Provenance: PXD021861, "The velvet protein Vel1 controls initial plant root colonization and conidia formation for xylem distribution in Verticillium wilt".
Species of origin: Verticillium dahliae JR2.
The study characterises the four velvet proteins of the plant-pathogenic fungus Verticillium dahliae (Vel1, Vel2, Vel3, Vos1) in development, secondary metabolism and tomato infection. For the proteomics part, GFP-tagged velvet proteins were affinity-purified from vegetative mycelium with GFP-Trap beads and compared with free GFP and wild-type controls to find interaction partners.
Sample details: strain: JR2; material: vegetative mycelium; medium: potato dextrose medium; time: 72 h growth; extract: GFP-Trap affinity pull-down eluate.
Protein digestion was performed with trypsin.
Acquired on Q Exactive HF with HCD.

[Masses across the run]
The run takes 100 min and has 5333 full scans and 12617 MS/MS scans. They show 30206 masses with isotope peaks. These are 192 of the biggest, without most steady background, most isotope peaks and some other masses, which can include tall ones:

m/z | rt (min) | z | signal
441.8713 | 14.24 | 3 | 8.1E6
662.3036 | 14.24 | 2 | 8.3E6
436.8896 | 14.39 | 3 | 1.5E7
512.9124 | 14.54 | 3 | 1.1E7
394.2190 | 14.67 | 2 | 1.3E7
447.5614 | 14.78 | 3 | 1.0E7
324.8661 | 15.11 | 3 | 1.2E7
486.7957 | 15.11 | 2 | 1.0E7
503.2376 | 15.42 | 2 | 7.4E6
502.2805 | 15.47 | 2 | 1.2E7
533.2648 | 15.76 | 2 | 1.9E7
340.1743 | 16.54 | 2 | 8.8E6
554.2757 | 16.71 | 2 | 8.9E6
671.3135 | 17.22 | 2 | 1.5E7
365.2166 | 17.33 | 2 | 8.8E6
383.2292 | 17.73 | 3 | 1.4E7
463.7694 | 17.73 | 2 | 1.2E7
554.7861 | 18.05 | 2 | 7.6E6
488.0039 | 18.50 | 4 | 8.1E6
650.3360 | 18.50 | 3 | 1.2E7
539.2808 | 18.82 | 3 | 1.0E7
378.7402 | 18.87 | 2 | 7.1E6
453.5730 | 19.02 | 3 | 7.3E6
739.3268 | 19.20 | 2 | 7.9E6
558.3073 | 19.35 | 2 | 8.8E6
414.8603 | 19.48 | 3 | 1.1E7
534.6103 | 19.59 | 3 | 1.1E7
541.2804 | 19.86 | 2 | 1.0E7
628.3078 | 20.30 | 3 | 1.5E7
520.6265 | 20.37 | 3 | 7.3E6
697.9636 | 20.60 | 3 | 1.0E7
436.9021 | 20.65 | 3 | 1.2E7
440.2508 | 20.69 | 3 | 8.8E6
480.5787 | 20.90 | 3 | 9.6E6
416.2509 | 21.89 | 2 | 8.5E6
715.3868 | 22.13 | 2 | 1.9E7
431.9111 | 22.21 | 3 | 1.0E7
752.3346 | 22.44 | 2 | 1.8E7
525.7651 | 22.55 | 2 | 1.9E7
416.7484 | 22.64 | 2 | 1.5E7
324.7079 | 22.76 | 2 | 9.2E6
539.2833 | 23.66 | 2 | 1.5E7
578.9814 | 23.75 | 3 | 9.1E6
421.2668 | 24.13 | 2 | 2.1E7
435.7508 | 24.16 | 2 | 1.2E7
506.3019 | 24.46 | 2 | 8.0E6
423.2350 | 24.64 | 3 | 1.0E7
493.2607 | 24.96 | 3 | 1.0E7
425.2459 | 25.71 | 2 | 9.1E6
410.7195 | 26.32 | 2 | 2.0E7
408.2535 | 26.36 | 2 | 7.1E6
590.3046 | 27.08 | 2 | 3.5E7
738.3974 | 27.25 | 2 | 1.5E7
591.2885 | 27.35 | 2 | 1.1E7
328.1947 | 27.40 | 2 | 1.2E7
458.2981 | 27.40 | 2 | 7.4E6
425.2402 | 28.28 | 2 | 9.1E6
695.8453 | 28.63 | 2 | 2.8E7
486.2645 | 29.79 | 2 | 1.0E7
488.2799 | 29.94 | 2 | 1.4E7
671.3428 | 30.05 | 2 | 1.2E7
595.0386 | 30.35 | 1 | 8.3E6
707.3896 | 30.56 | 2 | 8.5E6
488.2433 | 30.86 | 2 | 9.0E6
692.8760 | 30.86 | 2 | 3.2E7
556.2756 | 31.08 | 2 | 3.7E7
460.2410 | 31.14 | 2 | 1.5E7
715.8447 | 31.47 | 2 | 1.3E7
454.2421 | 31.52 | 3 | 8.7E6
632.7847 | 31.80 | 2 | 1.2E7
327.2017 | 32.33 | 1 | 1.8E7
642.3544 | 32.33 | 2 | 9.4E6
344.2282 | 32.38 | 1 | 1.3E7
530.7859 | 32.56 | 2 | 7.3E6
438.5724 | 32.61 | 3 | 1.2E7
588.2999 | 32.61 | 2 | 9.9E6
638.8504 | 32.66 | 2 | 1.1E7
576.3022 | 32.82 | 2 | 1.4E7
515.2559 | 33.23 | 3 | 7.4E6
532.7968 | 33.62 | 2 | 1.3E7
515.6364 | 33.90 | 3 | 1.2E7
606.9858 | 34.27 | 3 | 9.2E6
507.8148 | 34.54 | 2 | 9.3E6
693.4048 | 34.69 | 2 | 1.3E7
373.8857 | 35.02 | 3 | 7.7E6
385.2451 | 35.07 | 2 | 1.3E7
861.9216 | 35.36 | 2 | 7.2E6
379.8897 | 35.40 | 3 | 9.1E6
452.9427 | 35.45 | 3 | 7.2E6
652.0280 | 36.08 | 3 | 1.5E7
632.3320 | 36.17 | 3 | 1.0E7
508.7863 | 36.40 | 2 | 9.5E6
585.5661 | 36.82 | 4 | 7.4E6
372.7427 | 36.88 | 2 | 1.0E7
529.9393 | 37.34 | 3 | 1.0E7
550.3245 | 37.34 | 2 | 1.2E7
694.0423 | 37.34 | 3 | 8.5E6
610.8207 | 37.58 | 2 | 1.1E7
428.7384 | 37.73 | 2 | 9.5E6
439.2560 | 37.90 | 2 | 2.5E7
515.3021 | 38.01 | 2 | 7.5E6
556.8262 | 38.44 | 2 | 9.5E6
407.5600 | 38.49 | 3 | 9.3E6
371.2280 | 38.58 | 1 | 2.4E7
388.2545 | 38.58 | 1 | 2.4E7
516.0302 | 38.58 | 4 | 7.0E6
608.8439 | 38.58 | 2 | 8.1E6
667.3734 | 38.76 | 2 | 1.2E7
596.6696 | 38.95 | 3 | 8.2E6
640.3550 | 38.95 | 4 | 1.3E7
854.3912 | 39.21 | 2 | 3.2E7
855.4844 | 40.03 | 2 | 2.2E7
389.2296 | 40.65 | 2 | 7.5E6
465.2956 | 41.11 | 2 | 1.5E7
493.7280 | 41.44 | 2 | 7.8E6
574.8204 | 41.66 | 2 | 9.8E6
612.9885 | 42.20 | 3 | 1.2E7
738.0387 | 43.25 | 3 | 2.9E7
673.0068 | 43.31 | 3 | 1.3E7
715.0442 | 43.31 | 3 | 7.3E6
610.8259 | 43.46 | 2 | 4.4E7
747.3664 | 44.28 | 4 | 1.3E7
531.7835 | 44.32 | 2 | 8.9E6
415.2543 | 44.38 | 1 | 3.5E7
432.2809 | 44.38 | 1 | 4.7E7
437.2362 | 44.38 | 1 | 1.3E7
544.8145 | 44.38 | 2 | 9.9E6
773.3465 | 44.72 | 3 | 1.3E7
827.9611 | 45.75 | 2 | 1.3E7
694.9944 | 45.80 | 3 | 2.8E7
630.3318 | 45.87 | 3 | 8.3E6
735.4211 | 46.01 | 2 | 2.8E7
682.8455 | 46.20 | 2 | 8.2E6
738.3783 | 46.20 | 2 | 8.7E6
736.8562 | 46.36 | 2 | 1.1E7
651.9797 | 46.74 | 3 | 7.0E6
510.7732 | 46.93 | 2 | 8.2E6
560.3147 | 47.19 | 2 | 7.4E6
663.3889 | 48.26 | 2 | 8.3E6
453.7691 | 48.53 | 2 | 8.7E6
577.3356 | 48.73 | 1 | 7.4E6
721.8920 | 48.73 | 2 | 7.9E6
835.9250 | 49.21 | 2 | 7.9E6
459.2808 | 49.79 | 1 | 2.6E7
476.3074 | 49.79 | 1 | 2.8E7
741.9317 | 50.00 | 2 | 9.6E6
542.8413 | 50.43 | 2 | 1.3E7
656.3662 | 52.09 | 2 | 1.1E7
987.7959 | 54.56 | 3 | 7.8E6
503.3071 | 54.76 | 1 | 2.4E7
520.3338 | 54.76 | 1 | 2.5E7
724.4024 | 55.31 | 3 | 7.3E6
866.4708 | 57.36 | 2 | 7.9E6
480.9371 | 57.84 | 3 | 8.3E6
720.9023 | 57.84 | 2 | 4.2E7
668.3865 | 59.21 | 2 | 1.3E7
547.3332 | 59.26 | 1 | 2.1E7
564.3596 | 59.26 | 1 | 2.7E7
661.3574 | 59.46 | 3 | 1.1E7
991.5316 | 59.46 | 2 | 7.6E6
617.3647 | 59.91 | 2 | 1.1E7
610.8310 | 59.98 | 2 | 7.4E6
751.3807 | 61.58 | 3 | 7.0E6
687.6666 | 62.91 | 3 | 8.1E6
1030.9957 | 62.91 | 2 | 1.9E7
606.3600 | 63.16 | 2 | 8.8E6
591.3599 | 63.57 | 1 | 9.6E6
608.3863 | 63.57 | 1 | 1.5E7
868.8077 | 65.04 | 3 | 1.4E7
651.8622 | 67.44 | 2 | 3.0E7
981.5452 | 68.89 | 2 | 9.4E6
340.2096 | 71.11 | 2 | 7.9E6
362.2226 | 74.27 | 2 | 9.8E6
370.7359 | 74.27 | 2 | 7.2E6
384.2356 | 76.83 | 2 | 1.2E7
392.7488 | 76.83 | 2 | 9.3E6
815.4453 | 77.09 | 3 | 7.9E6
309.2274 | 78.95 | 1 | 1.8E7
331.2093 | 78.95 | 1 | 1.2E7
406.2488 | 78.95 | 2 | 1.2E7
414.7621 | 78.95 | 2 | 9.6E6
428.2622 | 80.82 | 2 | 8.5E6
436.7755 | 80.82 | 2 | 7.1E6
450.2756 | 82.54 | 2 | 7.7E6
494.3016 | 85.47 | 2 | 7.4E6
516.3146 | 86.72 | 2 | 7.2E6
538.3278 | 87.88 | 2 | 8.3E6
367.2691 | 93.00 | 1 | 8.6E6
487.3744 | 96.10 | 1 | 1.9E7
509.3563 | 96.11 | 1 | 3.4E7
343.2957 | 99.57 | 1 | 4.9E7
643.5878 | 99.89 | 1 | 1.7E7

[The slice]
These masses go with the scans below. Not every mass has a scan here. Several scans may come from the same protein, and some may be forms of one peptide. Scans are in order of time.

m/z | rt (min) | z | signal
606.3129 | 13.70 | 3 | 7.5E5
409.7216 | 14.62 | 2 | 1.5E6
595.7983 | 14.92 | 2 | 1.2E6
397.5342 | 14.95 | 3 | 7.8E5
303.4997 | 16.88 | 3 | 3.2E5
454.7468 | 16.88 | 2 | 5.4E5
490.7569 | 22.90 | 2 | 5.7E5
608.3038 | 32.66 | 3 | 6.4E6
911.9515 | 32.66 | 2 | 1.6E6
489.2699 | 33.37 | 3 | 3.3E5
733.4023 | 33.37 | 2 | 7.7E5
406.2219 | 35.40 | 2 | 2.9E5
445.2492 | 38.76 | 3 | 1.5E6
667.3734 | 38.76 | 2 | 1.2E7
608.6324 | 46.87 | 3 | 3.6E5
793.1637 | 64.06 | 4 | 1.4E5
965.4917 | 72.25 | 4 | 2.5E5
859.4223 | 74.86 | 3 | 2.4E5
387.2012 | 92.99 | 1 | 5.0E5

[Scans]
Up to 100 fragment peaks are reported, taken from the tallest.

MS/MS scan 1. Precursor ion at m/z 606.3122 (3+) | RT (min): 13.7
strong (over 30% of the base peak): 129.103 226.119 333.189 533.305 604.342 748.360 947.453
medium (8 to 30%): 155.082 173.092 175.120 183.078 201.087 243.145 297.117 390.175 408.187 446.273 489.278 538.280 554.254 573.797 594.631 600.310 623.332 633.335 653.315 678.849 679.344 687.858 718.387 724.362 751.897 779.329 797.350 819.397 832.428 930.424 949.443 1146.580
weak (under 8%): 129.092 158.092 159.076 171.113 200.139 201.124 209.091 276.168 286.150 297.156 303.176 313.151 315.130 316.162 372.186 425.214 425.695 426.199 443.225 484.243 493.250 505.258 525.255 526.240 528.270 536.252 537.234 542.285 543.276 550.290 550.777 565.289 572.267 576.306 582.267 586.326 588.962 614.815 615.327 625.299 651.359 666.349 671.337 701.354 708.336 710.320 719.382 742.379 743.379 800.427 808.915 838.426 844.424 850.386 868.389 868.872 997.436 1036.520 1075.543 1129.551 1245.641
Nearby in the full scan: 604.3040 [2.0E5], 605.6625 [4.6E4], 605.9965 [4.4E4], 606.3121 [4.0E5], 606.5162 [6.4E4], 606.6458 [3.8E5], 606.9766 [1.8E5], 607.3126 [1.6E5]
Best candidate: EANKEVAKDNNASIGTR
Match confidence: 0.99
Fragment ions:
  175.120 y(1)
  276.168 y(2)
  333.189 y(3)
  446.273 y(4)
  533.305 y(5)
  604.342 y(6)
  718.387 y(7)
  832.428 y(8)
  947.453 y(9)
  1075.543 y(10)
  538.280 y(10)²⁺
  1146.580 y(11)
  573.797 y(11)²⁺
  1245.641 y(12)
  623.332 y(12)²⁺
  687.858 y(13)²⁺
  751.897 y(14)²⁺
  808.915 y(15)²⁺
  201.087 b(2)
  315.130 b(3)
  443.225 b(4)
  572.267 b(5)
  671.337 b(6)
  742.379 b(7)
  493.250 b(9)²⁺
  158.092 y(1)-NH3
  316.162 y(3)-NH3
  586.326 y(6)-H2O
  701.354 y(7)-NH3
  930.424 y(9)-NH3
  1129.551 y(11)-NH3
  565.289 y(11)-NH3²⁺
  614.815 y(12)-NH3²⁺
  678.849 y(13)-H2O²⁺
  679.344 y(13)-NH3²⁺
  743.379 y(14)-NH3²⁺
  183.078 b(2)-H2O
  297.117 b(3)-H2O
  425.214 b(4)-H2O
  426.199 b(4)-NH3
  554.254 b(5)-H2O
  724.362 b(7)-H2O
  484.243 b(9)-H2O²⁺
  173.092 a(2)
  600.310 p-H2O³⁺
  159.076 internal AS
  171.113 internal VA
  200.139 internal AK
  201.124 internal SI
  243.145 internal NK
  372.186 internal NKE

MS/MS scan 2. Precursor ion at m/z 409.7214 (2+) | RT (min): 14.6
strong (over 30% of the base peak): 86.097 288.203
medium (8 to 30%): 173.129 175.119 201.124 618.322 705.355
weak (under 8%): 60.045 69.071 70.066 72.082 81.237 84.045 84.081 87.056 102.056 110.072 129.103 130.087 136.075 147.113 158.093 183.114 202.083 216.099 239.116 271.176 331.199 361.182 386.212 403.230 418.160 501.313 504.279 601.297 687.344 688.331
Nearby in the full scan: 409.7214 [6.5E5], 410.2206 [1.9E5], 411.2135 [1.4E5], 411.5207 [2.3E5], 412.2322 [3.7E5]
Best candidate: ISNTDLR
Match confidence: 0.99
Fragment ions:
  175.119 y(1)
  288.203 y(2)
  403.230 y(3)
  504.279 y(4)
  618.322 y(5)
  705.355 y(6)
  201.124 b(2)
  158.093 y(1)-NH3
  271.176 y(2)-NH3
  601.297 y(5)-NH3
  687.344 y(6)-H2O
  688.331 y(6)-NH3
  183.114 b(2)-H2O
  173.129 a(2)
  202.083 internal SN
  216.099 internal NT
  418.160 internal SNTD
  60.045 imm S
  86.097 imm L/I
  87.056 imm N

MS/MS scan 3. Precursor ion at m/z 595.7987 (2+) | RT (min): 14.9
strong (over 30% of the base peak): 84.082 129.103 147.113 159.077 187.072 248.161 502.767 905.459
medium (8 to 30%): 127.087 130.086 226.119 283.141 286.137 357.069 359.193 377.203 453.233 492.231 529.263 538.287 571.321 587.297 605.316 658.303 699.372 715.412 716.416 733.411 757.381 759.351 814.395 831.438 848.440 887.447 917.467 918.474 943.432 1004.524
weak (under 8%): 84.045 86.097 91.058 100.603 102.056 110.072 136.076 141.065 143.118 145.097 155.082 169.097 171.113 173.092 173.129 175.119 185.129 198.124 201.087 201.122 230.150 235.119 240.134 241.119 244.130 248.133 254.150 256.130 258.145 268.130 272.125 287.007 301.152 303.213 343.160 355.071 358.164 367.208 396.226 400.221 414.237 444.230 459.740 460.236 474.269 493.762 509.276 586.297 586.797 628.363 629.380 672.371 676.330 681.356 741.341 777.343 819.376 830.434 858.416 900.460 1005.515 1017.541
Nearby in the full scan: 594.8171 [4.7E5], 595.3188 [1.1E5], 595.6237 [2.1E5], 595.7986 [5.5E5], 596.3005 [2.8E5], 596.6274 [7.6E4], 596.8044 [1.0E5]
Best candidate: DAVGDKLDETK
Match confidence: 0.99
Fragment ions:
  147.113 y(1)
  248.161 y(2)
  377.203 y(3)
  492.231 y(4)
  605.316 y(5)
  733.411 y(6)
  367.208 y(6)²⁺
  848.440 y(7)
  905.459 y(8)
  453.233 y(8)²⁺
  1004.524 y(9)
  502.767 y(9)²⁺
  538.287 y(10)²⁺
  187.072 b(2)
  286.137 b(3)
  343.160 b(4)
  699.372 b(7)
  814.395 b(8)
  943.432 b(9)
  129.103 y(1)-H2O
  130.086 y(1)-NH3
  230.150 y(2)-H2O
  359.193 y(3)-H2O
  830.434 y(7)-H2O
  887.447 y(8)-H2O
  444.230 y(8)-H2O²⁺
  493.762 y(9)-H2O²⁺
  268.130 b(3)-H2O
  681.356 b(7)-H2O
  159.077 a(2)
  258.145 a(3)
  586.797 p-H2O²⁺
  143.118 internal AV-CO
  171.113 internal AV
  244.130 internal DK
  272.125 internal VGD
  301.152 internal GDK
  358.164 internal LDE
  400.221 internal VGDK
  414.237 internal GDKL
  84.045 imm E-H2O
  84.082 imm K-NH3
  86.097 imm L/I
  102.056 imm E

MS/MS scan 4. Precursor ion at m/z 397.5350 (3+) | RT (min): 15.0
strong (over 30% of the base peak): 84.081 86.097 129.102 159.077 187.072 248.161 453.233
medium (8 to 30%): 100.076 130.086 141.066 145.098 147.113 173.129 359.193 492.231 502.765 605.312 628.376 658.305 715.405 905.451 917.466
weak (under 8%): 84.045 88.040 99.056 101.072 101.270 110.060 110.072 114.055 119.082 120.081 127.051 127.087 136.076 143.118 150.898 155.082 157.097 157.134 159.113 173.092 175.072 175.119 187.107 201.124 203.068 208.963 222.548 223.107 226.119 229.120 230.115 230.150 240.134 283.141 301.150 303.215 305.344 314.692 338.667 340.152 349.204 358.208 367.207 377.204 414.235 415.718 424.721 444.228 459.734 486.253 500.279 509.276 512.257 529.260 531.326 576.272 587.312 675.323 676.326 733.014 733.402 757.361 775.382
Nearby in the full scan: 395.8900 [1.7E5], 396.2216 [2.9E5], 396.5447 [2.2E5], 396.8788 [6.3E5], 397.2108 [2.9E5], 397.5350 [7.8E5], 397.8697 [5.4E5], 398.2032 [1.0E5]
The same neutral mass as scan 3, at another charge and at about the same time. The peaks in common include that scan's y(3), y(4), y(5), y(6), y(6)²⁺, y(8), y(8)²⁺ and y(9)²⁺.
Best candidate: DAVGDKLDETK
Match confidence: 0.99
Fragment ions:
  147.113 y(1)
  248.161 y(2)
  377.204 y(3)
  492.231 y(4)
  605.312 y(5)
  733.402 y(6)
  367.207 y(6)²⁺
  424.721 y(7)²⁺
  905.451 y(8)
  453.233 y(8)²⁺
  502.765 y(9)²⁺
  187.072 b(2)
  129.102 y(1)-H2O
  130.086 y(1)-NH3
  230.150 y(2)-H2O
  359.193 y(3)-H2O
  587.312 y(5)-H2O
  715.405 y(6)-H2O
  358.208 y(6)-H2O²⁺
  415.718 y(7)-H2O²⁺
  444.228 y(8)-H2O²⁺
  88.040 a(1)
  159.077 a(2)
  157.097 internal VG
  201.124 internal LD-CO
  229.120 internal LD
  301.150 internal GDK
  414.235 internal GDKL
  486.253 internal KLDE
  84.045 imm E-H2O
  84.081 imm K-NH3
  86.097 imm L/I

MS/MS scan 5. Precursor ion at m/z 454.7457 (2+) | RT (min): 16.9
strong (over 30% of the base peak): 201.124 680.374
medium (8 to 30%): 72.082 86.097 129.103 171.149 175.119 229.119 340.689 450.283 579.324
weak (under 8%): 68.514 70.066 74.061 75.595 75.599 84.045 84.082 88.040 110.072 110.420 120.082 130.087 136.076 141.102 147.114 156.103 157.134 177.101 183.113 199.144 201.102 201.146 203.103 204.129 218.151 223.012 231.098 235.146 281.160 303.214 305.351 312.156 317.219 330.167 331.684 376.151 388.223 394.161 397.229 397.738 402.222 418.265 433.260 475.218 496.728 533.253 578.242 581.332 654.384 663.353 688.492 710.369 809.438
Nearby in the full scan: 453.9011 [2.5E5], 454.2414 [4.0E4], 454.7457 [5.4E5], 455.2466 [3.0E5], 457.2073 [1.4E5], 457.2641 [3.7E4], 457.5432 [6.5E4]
Best candidate: DITEFKR
Match confidence: 0.99
Fragment ions:
  175.119 y(1)
  303.214 y(2)
  450.283 y(3)
  579.324 y(4)
  680.374 y(5)
  340.689 y(5)²⁺
  397.229 y(6)²⁺
  229.119 b(2)
  330.167 b(3)
  433.260 y(3)-NH3
  281.160 y(4)-H2O²⁺
  663.353 y(5)-NH3
  331.684 y(5)-H2O²⁺
  388.223 y(6)-H2O²⁺
  312.156 b(3)-H2O
  88.040 a(1)
  201.124 a(2)
  203.103 internal TE-CO
  231.098 internal TE
  74.061 imm T
  84.045 imm E-H2O
  84.082 imm K-NH3
  86.097 imm L/I
  120.082 imm F

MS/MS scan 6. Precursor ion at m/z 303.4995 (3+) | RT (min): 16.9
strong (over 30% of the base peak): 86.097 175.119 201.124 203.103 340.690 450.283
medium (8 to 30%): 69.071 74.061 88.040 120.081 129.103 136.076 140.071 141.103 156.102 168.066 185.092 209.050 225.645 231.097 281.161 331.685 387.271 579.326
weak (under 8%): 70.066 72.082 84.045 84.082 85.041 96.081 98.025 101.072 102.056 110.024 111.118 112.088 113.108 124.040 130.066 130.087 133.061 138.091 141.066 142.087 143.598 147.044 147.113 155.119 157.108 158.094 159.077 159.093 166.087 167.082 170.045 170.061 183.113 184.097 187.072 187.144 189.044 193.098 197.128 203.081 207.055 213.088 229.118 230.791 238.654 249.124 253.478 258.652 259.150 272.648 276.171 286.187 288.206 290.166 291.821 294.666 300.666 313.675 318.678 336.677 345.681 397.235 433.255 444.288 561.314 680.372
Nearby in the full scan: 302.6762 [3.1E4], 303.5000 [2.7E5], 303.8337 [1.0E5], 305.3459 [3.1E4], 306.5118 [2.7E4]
The same neutral mass as scan 5, at another charge and at about the same time. Recurring here: that scan's b(2), y(1), y(3), y(4), y(5), y(5)²⁺ and y(6)²⁺.
Best candidate: DITEFKR
Match confidence: 0.99
Fragment ions:
  175.119 y(1)
  450.283 y(3)
  225.645 y(3)²⁺
  579.326 y(4)
  290.166 y(4)²⁺
  680.372 y(5)
  340.690 y(5)²⁺
  397.235 y(6)²⁺
  229.118 b(2)
  157.108 y(1)-H2O
  158.094 y(1)-NH3
  286.187 y(2)-NH3
  143.598 y(2)-NH3²⁺
  433.255 y(3)-NH3
  561.314 y(4)-H2O
  281.161 y(4)-H2O²⁺
  331.685 y(5)-H2O²⁺
  88.040 a(1)
  201.124 a(2)
  203.103 internal TE-CO
  213.088 internal TE-H2O
  231.097 internal TE
  276.171 internal FK
  74.061 imm T
  84.045 imm E-H2O
  84.082 imm K-NH3
  86.097 imm L/I
  102.056 imm E
  112.088 imm R-NH3
  120.081 imm F

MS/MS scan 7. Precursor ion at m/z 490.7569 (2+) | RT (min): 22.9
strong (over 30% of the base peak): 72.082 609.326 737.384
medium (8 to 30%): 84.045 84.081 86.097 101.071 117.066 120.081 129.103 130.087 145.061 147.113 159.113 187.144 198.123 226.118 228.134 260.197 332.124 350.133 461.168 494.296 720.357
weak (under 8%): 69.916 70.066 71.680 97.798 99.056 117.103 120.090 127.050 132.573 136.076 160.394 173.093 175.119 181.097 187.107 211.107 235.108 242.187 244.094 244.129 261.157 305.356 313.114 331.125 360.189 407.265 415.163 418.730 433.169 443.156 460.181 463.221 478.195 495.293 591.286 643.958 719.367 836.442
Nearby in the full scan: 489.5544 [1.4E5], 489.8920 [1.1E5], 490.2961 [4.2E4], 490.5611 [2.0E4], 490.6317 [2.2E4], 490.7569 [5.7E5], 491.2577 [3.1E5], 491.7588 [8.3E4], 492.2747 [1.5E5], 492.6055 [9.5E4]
Best candidate: GSVQDSFIK
Match confidence: 0.99
Fragment ions:
  147.113 y(1)
  260.197 y(2)
  407.265 y(3)
  494.296 y(4)
  609.326 y(5)
  737.384 y(6)
  836.442 y(7)
  418.730 y(7)²⁺
  145.061 b(2)
  244.129 b(3)
  129.103 y(1)-H2O
  130.087 y(1)-NH3
  242.187 y(2)-H2O
  719.367 y(6)-H2O
  720.357 y(6)-NH3
  360.189 y(6)-H2O²⁺
  127.050 b(2)-H2O
  226.118 b(3)-H2O
  117.066 a(2)
  159.113 internal SV-CO
  187.107 internal SV
  228.134 internal VQ
  235.108 internal SF
  244.094 internal QD
  313.114 internal QDS-H2O
  331.125 internal QDS
  332.124 internal DSF-H2O
  350.133 internal DSF
  463.221 internal DSFI
  478.195 internal QDSF
  72.082 imm V
  84.045 imm Q-NH3
  84.081 imm K-NH3
  86.097 imm L/I
  101.071 imm Q
  120.081 imm F

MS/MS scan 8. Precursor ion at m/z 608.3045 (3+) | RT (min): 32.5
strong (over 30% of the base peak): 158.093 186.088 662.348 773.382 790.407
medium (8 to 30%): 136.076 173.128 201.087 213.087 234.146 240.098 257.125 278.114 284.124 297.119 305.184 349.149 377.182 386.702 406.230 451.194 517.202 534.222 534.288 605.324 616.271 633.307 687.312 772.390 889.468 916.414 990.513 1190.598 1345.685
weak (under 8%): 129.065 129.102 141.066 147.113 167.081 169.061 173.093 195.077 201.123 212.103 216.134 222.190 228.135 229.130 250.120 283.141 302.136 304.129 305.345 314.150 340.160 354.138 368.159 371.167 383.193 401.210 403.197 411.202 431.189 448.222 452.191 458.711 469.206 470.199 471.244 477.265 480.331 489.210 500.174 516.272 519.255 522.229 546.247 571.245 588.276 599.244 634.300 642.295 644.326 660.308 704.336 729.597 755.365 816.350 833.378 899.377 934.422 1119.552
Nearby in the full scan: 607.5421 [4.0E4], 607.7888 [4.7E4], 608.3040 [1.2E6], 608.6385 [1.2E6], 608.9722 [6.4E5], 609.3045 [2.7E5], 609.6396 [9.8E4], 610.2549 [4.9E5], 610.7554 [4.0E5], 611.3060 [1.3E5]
Best candidate: NAANYVAETVQGAGATASK
Match confidence: 0.99
Fragment ions:
  147.113 y(1)
  234.146 y(2)
  305.184 y(3)
  406.230 y(4)
  477.265 y(5)
  534.288 y(6)
  605.324 y(7)
  662.348 y(8)
  790.407 y(9)
  889.468 y(10)
  990.513 y(11)
  1119.552 y(12)
  1190.598 y(13)
  186.088 b(2)
  257.125 b(3)
  371.167 b(4)
  534.222 b(5)
  633.307 b(6)
  704.336 b(7)
  833.378 b(8)
  934.422 b(9)
  129.102 y(1)-H2O
  216.134 y(2)-H2O
  516.272 y(6)-H2O
  644.326 y(8)-H2O
  772.390 y(9)-H2O
  773.382 y(9)-NH3
  386.702 y(9)-H2O²⁺
  169.061 b(2)-NH3
  240.098 b(3)-NH3
  354.138 b(4)-NH3
  517.202 b(5)-NH3
  616.271 b(6)-NH3
  687.312 b(7)-NH3
  816.350 b(8)-NH3
  916.414 b(9)-H2O
  158.093 a(2)
  229.130 a(3)
  129.065 internal GA
  173.093 internal AT
  173.128 internal TV-CO
  201.087 internal AE
  201.123 internal TV
  228.135 internal VQ
  250.120 internal NY-CO
  278.114 internal NY
  284.124 internal AET-H2O
  302.136 internal AET
  349.149 internal ANY
  377.182 internal NYV
  448.222 internal ANYV
  136.076 imm Y

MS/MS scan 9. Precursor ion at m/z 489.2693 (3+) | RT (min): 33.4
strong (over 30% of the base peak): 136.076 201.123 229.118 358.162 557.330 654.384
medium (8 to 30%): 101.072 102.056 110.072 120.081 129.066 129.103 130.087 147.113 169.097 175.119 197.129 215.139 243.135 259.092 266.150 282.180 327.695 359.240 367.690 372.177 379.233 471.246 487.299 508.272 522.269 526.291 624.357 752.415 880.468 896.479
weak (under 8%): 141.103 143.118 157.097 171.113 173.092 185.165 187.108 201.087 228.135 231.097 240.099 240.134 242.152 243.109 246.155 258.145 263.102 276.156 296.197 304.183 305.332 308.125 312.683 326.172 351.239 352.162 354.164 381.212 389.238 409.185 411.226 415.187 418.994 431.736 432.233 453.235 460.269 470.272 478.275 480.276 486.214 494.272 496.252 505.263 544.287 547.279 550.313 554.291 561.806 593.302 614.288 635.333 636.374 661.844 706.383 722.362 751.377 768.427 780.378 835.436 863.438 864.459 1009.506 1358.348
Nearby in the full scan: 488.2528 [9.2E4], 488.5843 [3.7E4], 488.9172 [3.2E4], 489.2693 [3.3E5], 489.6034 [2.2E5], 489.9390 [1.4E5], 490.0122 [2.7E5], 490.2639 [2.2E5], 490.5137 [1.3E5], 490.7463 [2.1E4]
Best candidate: VEEIVGANPPALEK
Match confidence: 0.99
Fragment ions:
  147.113 y(1)
  276.156 y(2)
  389.238 y(3)
  557.330 y(5)
  654.384 y(6)
  327.695 y(6)²⁺
  768.427 y(7)
  896.479 y(9)
  229.118 b(2)
  358.162 b(3)
  471.246 b(4)
  129.103 y(1)-H2O
  130.087 y(1)-NH3
  258.145 y(2)-H2O
  636.374 y(6)-H2O
  411.226 y(8)-H2O²⁺
  453.235 b(4)-H2O
  201.123 a(2)
  228.135 internal VGA
  243.109 internal GAN
  266.150 internal PPA
  282.180 internal PAL
  354.164 internal EEI-H2O
  372.177 internal EEI
  379.233 internal PPAL
  102.056 imm E

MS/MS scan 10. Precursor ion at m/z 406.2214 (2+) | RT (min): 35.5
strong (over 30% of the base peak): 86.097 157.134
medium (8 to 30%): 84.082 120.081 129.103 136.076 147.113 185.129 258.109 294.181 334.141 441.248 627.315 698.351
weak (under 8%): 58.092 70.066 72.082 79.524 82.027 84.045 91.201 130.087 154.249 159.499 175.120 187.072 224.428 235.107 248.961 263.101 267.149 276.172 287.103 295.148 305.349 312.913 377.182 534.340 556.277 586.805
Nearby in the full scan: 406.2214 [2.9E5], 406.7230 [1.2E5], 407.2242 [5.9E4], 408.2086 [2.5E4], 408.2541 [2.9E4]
Best candidate: LAADFFK
Match confidence: 0.99
Fragment ions:
  147.113 y(1)
  294.181 y(2)
  441.248 y(3)
  556.277 y(4)
  627.315 y(5)
  698.351 y(6)
  185.129 b(2)
  129.103 y(1)-H2O
  130.087 y(1)-NH3
  276.172 y(2)-H2O
  157.134 a(2)
  187.072 internal AD
  235.107 internal DF-CO
  258.109 internal AAD
  263.101 internal DF
  334.141 internal ADF
  84.082 imm K-NH3
  86.097 imm L/I
  120.081 imm F

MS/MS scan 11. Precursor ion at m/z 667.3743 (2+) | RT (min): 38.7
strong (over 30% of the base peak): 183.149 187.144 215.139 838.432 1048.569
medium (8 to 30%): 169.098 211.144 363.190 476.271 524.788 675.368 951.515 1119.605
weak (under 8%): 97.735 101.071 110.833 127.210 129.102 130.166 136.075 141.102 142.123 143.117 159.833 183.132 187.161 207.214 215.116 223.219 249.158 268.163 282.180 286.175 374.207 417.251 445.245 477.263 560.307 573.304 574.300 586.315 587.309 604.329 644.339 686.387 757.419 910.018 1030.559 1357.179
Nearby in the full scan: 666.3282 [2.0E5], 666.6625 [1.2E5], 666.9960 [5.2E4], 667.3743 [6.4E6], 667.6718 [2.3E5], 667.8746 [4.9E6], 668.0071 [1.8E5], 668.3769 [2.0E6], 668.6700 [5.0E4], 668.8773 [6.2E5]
Best candidate: TIAPIYAQLSEK
Match confidence: 0.99
Fragment ions:
  363.190 y(3)
  476.271 y(4)
  604.329 y(5)
  675.368 y(6)
  838.432 y(7)
  951.515 y(8)
  1048.569 y(9)
  524.788 y(9)²⁺
  1119.605 y(10)
  560.307 y(10)²⁺
  215.139 b(2)
  286.175 b(3)
  129.102 y(1)-H2O
  586.315 y(5)-H2O
  587.309 y(5)-NH3
  1030.559 y(9)-H2O
  268.163 b(3)-H2O
  187.144 a(2)
  141.102 internal AP-CO
  169.098 internal AP
  183.149 internal PI-CO
  211.144 internal PI
  282.180 internal IAP
  374.207 internal PIY
  445.245 internal APIY
  573.304 internal PIYAQ
  686.387 internal PIYAQL
  101.071 imm Q
  136.075 imm Y

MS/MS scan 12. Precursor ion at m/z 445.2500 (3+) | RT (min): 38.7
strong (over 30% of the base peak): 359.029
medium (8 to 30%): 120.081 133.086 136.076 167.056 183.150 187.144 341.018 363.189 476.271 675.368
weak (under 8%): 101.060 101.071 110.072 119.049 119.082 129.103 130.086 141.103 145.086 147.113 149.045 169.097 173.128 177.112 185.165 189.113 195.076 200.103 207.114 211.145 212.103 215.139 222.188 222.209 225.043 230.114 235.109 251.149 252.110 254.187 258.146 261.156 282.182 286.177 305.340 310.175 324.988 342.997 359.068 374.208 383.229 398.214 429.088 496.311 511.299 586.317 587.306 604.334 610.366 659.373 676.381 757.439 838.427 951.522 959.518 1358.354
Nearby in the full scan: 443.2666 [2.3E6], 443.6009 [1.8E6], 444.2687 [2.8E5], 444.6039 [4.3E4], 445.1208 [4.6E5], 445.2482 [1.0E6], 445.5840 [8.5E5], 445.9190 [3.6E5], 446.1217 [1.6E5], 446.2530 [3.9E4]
Same neutral mass as scan 11, in a different charge state and at about the same time. Recurring here: that scan's b(2), b(3), y(3), y(4), y(5), y(6), y(7) and y(8).
Best candidate: TIAPIYAQLSEK
Match confidence: 0.99
Fragment ions:
  147.113 y(1)
  363.189 y(3)
  476.271 y(4)
  604.334 y(5)
  675.368 y(6)
  838.427 y(7)
  951.522 y(8)
  215.139 b(2)
  286.177 b(3)
  383.229 b(4)
  496.311 b(5)
  659.373 b(6)
  129.103 y(1)-H2O
  130.086 y(1)-NH3
  258.146 y(2)-H2O
  586.317 y(5)-H2O
  587.306 y(5)-NH3
  187.144 a(2)
  282.182 internal IAP
  374.208 internal PIY
  101.071 imm Q
  136.076 imm Y

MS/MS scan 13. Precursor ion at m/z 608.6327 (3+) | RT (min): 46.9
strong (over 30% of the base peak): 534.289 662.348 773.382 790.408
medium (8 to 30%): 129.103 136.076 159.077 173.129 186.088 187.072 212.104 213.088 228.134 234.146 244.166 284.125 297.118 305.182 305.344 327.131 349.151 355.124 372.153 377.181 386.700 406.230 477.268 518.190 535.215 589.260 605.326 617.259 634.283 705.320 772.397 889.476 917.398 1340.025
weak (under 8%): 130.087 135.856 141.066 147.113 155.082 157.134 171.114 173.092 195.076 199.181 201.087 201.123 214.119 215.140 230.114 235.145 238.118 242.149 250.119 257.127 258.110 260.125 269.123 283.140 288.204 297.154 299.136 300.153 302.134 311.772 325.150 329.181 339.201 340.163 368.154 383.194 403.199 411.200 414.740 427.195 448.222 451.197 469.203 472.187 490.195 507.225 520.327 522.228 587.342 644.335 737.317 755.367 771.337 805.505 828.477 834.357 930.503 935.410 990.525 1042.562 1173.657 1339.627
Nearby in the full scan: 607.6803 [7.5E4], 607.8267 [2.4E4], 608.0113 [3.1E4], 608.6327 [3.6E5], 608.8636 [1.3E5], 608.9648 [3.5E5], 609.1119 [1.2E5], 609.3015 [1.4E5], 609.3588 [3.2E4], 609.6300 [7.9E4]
Compared with scan 8, the neutral mass is about 0.98 Da heavier. The peaks in common include that scan's y(4), y(5), y(6), y(7), y(8), y(9), y(10) and y(11). Shifted by that mass: that scan's b(2) to 187.072, b(3) to 258.110, b(4) to 372.153, b(5) to 535.215, b(6) to 634.283.
Best candidate: N[Deamidated]AANYVAETVQGAGATASK
Match confidence: 0.70
Competing matches: NAAN[Deamidated]YVAETVQGAGATASK (confidence 0.25)
These differ only in where the modification sits.
Fragment ions under the best match:
  147.113 y(1)
  234.146 y(2)
  305.182 y(3)
  406.230 y(4)
  477.268 y(5)
  534.289 y(6)
  605.326 y(7)
  662.348 y(8)
  790.408 y(9)
  889.476 y(10)
  990.525 y(11)
  187.072 b(2)
  258.110 b(3)
  372.153 b(4)
  535.215 b(5)
  634.283 b(6)
  705.320 b(7)
  834.357 b(8)
  935.410 b(9)
  129.103 y(1)-H2O
  130.087 y(1)-NH3
  644.335 y(8)-H2O
  772.397 y(9)-H2O
  773.382 y(9)-NH3
  386.700 y(9)-H2O²⁺
  355.124 b(4)-NH3
  518.190 b(5)-NH3
  617.259 b(6)-NH3
  917.398 b(9)-H2O
  159.077 a(2)
  230.114 a(3)
  507.225 a(5)
  155.082 internal AT-H2O
  171.114 internal VA
  173.092 internal AT
  173.129 internal TV-CO
  186.088 internal AN
  201.087 internal AE
  201.123 internal TV
  228.134 internal VQ
  257.127 internal AAN
  260.125 internal TAS
  284.125 internal AET-H2O
  302.134 internal AET
  329.181 internal TVQ
  349.151 internal ANY
  377.181 internal NYV
  448.222 internal ANYV
  136.076 imm Y

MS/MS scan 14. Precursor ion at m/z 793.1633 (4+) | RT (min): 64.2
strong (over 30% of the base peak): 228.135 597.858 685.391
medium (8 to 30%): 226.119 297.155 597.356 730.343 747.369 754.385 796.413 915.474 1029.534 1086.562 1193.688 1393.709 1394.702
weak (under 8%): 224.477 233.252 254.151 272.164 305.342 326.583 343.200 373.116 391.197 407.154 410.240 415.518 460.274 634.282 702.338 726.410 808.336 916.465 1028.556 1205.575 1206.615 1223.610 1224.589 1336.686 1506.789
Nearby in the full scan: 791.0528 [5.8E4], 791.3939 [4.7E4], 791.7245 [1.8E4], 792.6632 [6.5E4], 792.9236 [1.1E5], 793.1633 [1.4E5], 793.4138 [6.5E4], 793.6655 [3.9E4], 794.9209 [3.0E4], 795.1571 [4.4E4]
Best candidate: LNYENIPSVVFSHPEVGSIGLTEPQAIEK as its M+2 isotope
Match confidence: 0.90
Fragment ions:
  460.274 y(4)
  685.391 y(6)
  343.200 y(6)²⁺
  915.474 y(8)
  1028.556 y(9)
  228.135 b(2)
  391.197 b(3)
  634.282 b(5)
  747.369 b(6)
  796.413 y(7)-H2O
  730.343 b(6)-NH3
  226.119 internal PQ
  297.155 internal PQA
  407.154 internal NYE
  410.240 internal PQAI

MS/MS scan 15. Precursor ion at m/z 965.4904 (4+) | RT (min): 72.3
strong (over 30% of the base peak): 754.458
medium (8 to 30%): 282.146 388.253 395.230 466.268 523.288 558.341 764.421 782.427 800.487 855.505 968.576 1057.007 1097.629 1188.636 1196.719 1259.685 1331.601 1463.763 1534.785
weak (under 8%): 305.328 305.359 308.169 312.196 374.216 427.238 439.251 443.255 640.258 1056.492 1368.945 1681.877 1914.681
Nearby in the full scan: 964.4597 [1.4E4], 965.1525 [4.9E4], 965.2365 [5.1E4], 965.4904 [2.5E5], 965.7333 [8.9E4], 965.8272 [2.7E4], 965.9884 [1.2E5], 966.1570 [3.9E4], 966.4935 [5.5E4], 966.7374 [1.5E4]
Best candidate: GHIVADEYQNTSVDNIYALGDVTGEVELTPVALAAGR as its M+1 isotope
Match confidence: 0.55
Fragment ions:
  374.216 y(4)
  558.341 y(6)
  754.458 y(8)
  855.505 y(9)
  968.576 y(10)
  1097.629 y(11)
  1196.719 y(12)
  308.169 b(3)
  1331.601 b(25)²⁺

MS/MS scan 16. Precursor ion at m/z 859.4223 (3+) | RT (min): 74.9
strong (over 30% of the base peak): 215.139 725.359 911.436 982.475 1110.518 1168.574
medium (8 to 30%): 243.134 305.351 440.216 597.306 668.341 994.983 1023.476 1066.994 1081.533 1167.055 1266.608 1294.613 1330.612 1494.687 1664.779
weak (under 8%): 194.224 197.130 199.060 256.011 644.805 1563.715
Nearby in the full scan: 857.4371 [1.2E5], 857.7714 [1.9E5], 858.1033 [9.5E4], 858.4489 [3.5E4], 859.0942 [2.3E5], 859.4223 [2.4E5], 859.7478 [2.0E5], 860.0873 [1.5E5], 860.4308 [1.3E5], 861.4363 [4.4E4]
Best candidate: IAIDEAHC[Carbamidomethyl]ISEWGHDFRKDFK as its M+2 isotope
Match confidence: 0.55
Fragment ions:
  668.341 y(10)²⁺
  1023.476 b(9)
  1110.518 b(10)

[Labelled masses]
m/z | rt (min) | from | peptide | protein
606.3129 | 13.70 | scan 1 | EANKEVAKDNNASIGTR | Glucose-repressible protein (A0A2J8DG17)
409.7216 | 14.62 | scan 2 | ISNTDLR | Uncharacterized protein (A0A444RWV9)
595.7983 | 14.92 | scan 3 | DAVGDKLDETK | Glucose-repressible protein (A0A2J8DG17)
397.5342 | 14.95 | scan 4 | DAVGDKLDETK | Glucose-repressible protein (A0A2J8DG17)
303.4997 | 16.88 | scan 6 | DITEFKR | 1,3-beta-glucanosyltransferase (A0A2J8CNV3)
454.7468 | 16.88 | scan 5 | DITEFKR | 1,3-beta-glucanosyltransferase (A0A2J8CNV3)
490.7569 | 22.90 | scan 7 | GSVQDSFIK | Superoxide dismutase [Cu-Zn] (A0A2J8E0L2)
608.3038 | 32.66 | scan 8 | NAANYVAETVQGAGATASK | Glucose-repressible protein (A0A2J8DG17)
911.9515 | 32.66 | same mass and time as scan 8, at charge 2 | NAANYVAETVQGAGATASK | Glucose-repressible protein (A0A2J8DG17)
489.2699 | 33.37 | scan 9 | VEEIVGANPPALEK | Thioredoxin domain-containing protein (A0A2J8CVA9)
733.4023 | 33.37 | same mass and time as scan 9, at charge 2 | VEEIVGANPPALEK | Thioredoxin domain-containing protein (A0A2J8CVA9)
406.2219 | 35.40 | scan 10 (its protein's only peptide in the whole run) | LAADFFK | non-specific serine/threonine protein kinase (A0A444RNA1) (rests on one peptide)
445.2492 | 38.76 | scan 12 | TIAPIYAQLSEK | Thioredoxin domain-containing protein (A0A2J8CVA9)
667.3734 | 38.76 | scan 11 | TIAPIYAQLSEK | Thioredoxin domain-containing protein (A0A2J8CVA9)
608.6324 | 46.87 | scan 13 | N[Deamidated]AANYVAETVQGAGATASK (site uncertain) | Glucose-repressible protein (A0A2J8DG17)
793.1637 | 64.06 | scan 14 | LNYENIPSVVFSHPEVGSIGLTEPQAIEK as its M+2 isotope | Multifunctional fusion protein (A0A444RKS8)
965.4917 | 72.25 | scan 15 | GHIVADEYQNTSVDNIYALGDVTGEVELTPVALAAGR as its M+1 isotope (uncertain) | Multifunctional fusion protein (A0A444RKS8), if the peptide is right
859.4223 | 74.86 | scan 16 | IAIDEAHC[Carbamidomethyl]ISEWGHDFRKDFK as its M+2 isotope (uncertain) | Multifunctional fusion protein (A0A444RKS8), if the peptide is right
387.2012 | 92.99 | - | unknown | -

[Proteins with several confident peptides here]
- Scans 1, 3, 4, 8 and 13: 3 peptides of Glucose-repressible protein (BJF96_g1474, A0A2J8DG17). These scans cover residues 6-41 and 47-57 of its 71 residues.
- Scans 9, 11 and 12: 2 peptides of Thioredoxin domain-containing protein (BJF96_g6890, A0A2J8CVA9). These scans cover residues 49-60 and 98-111 of its 118 residues.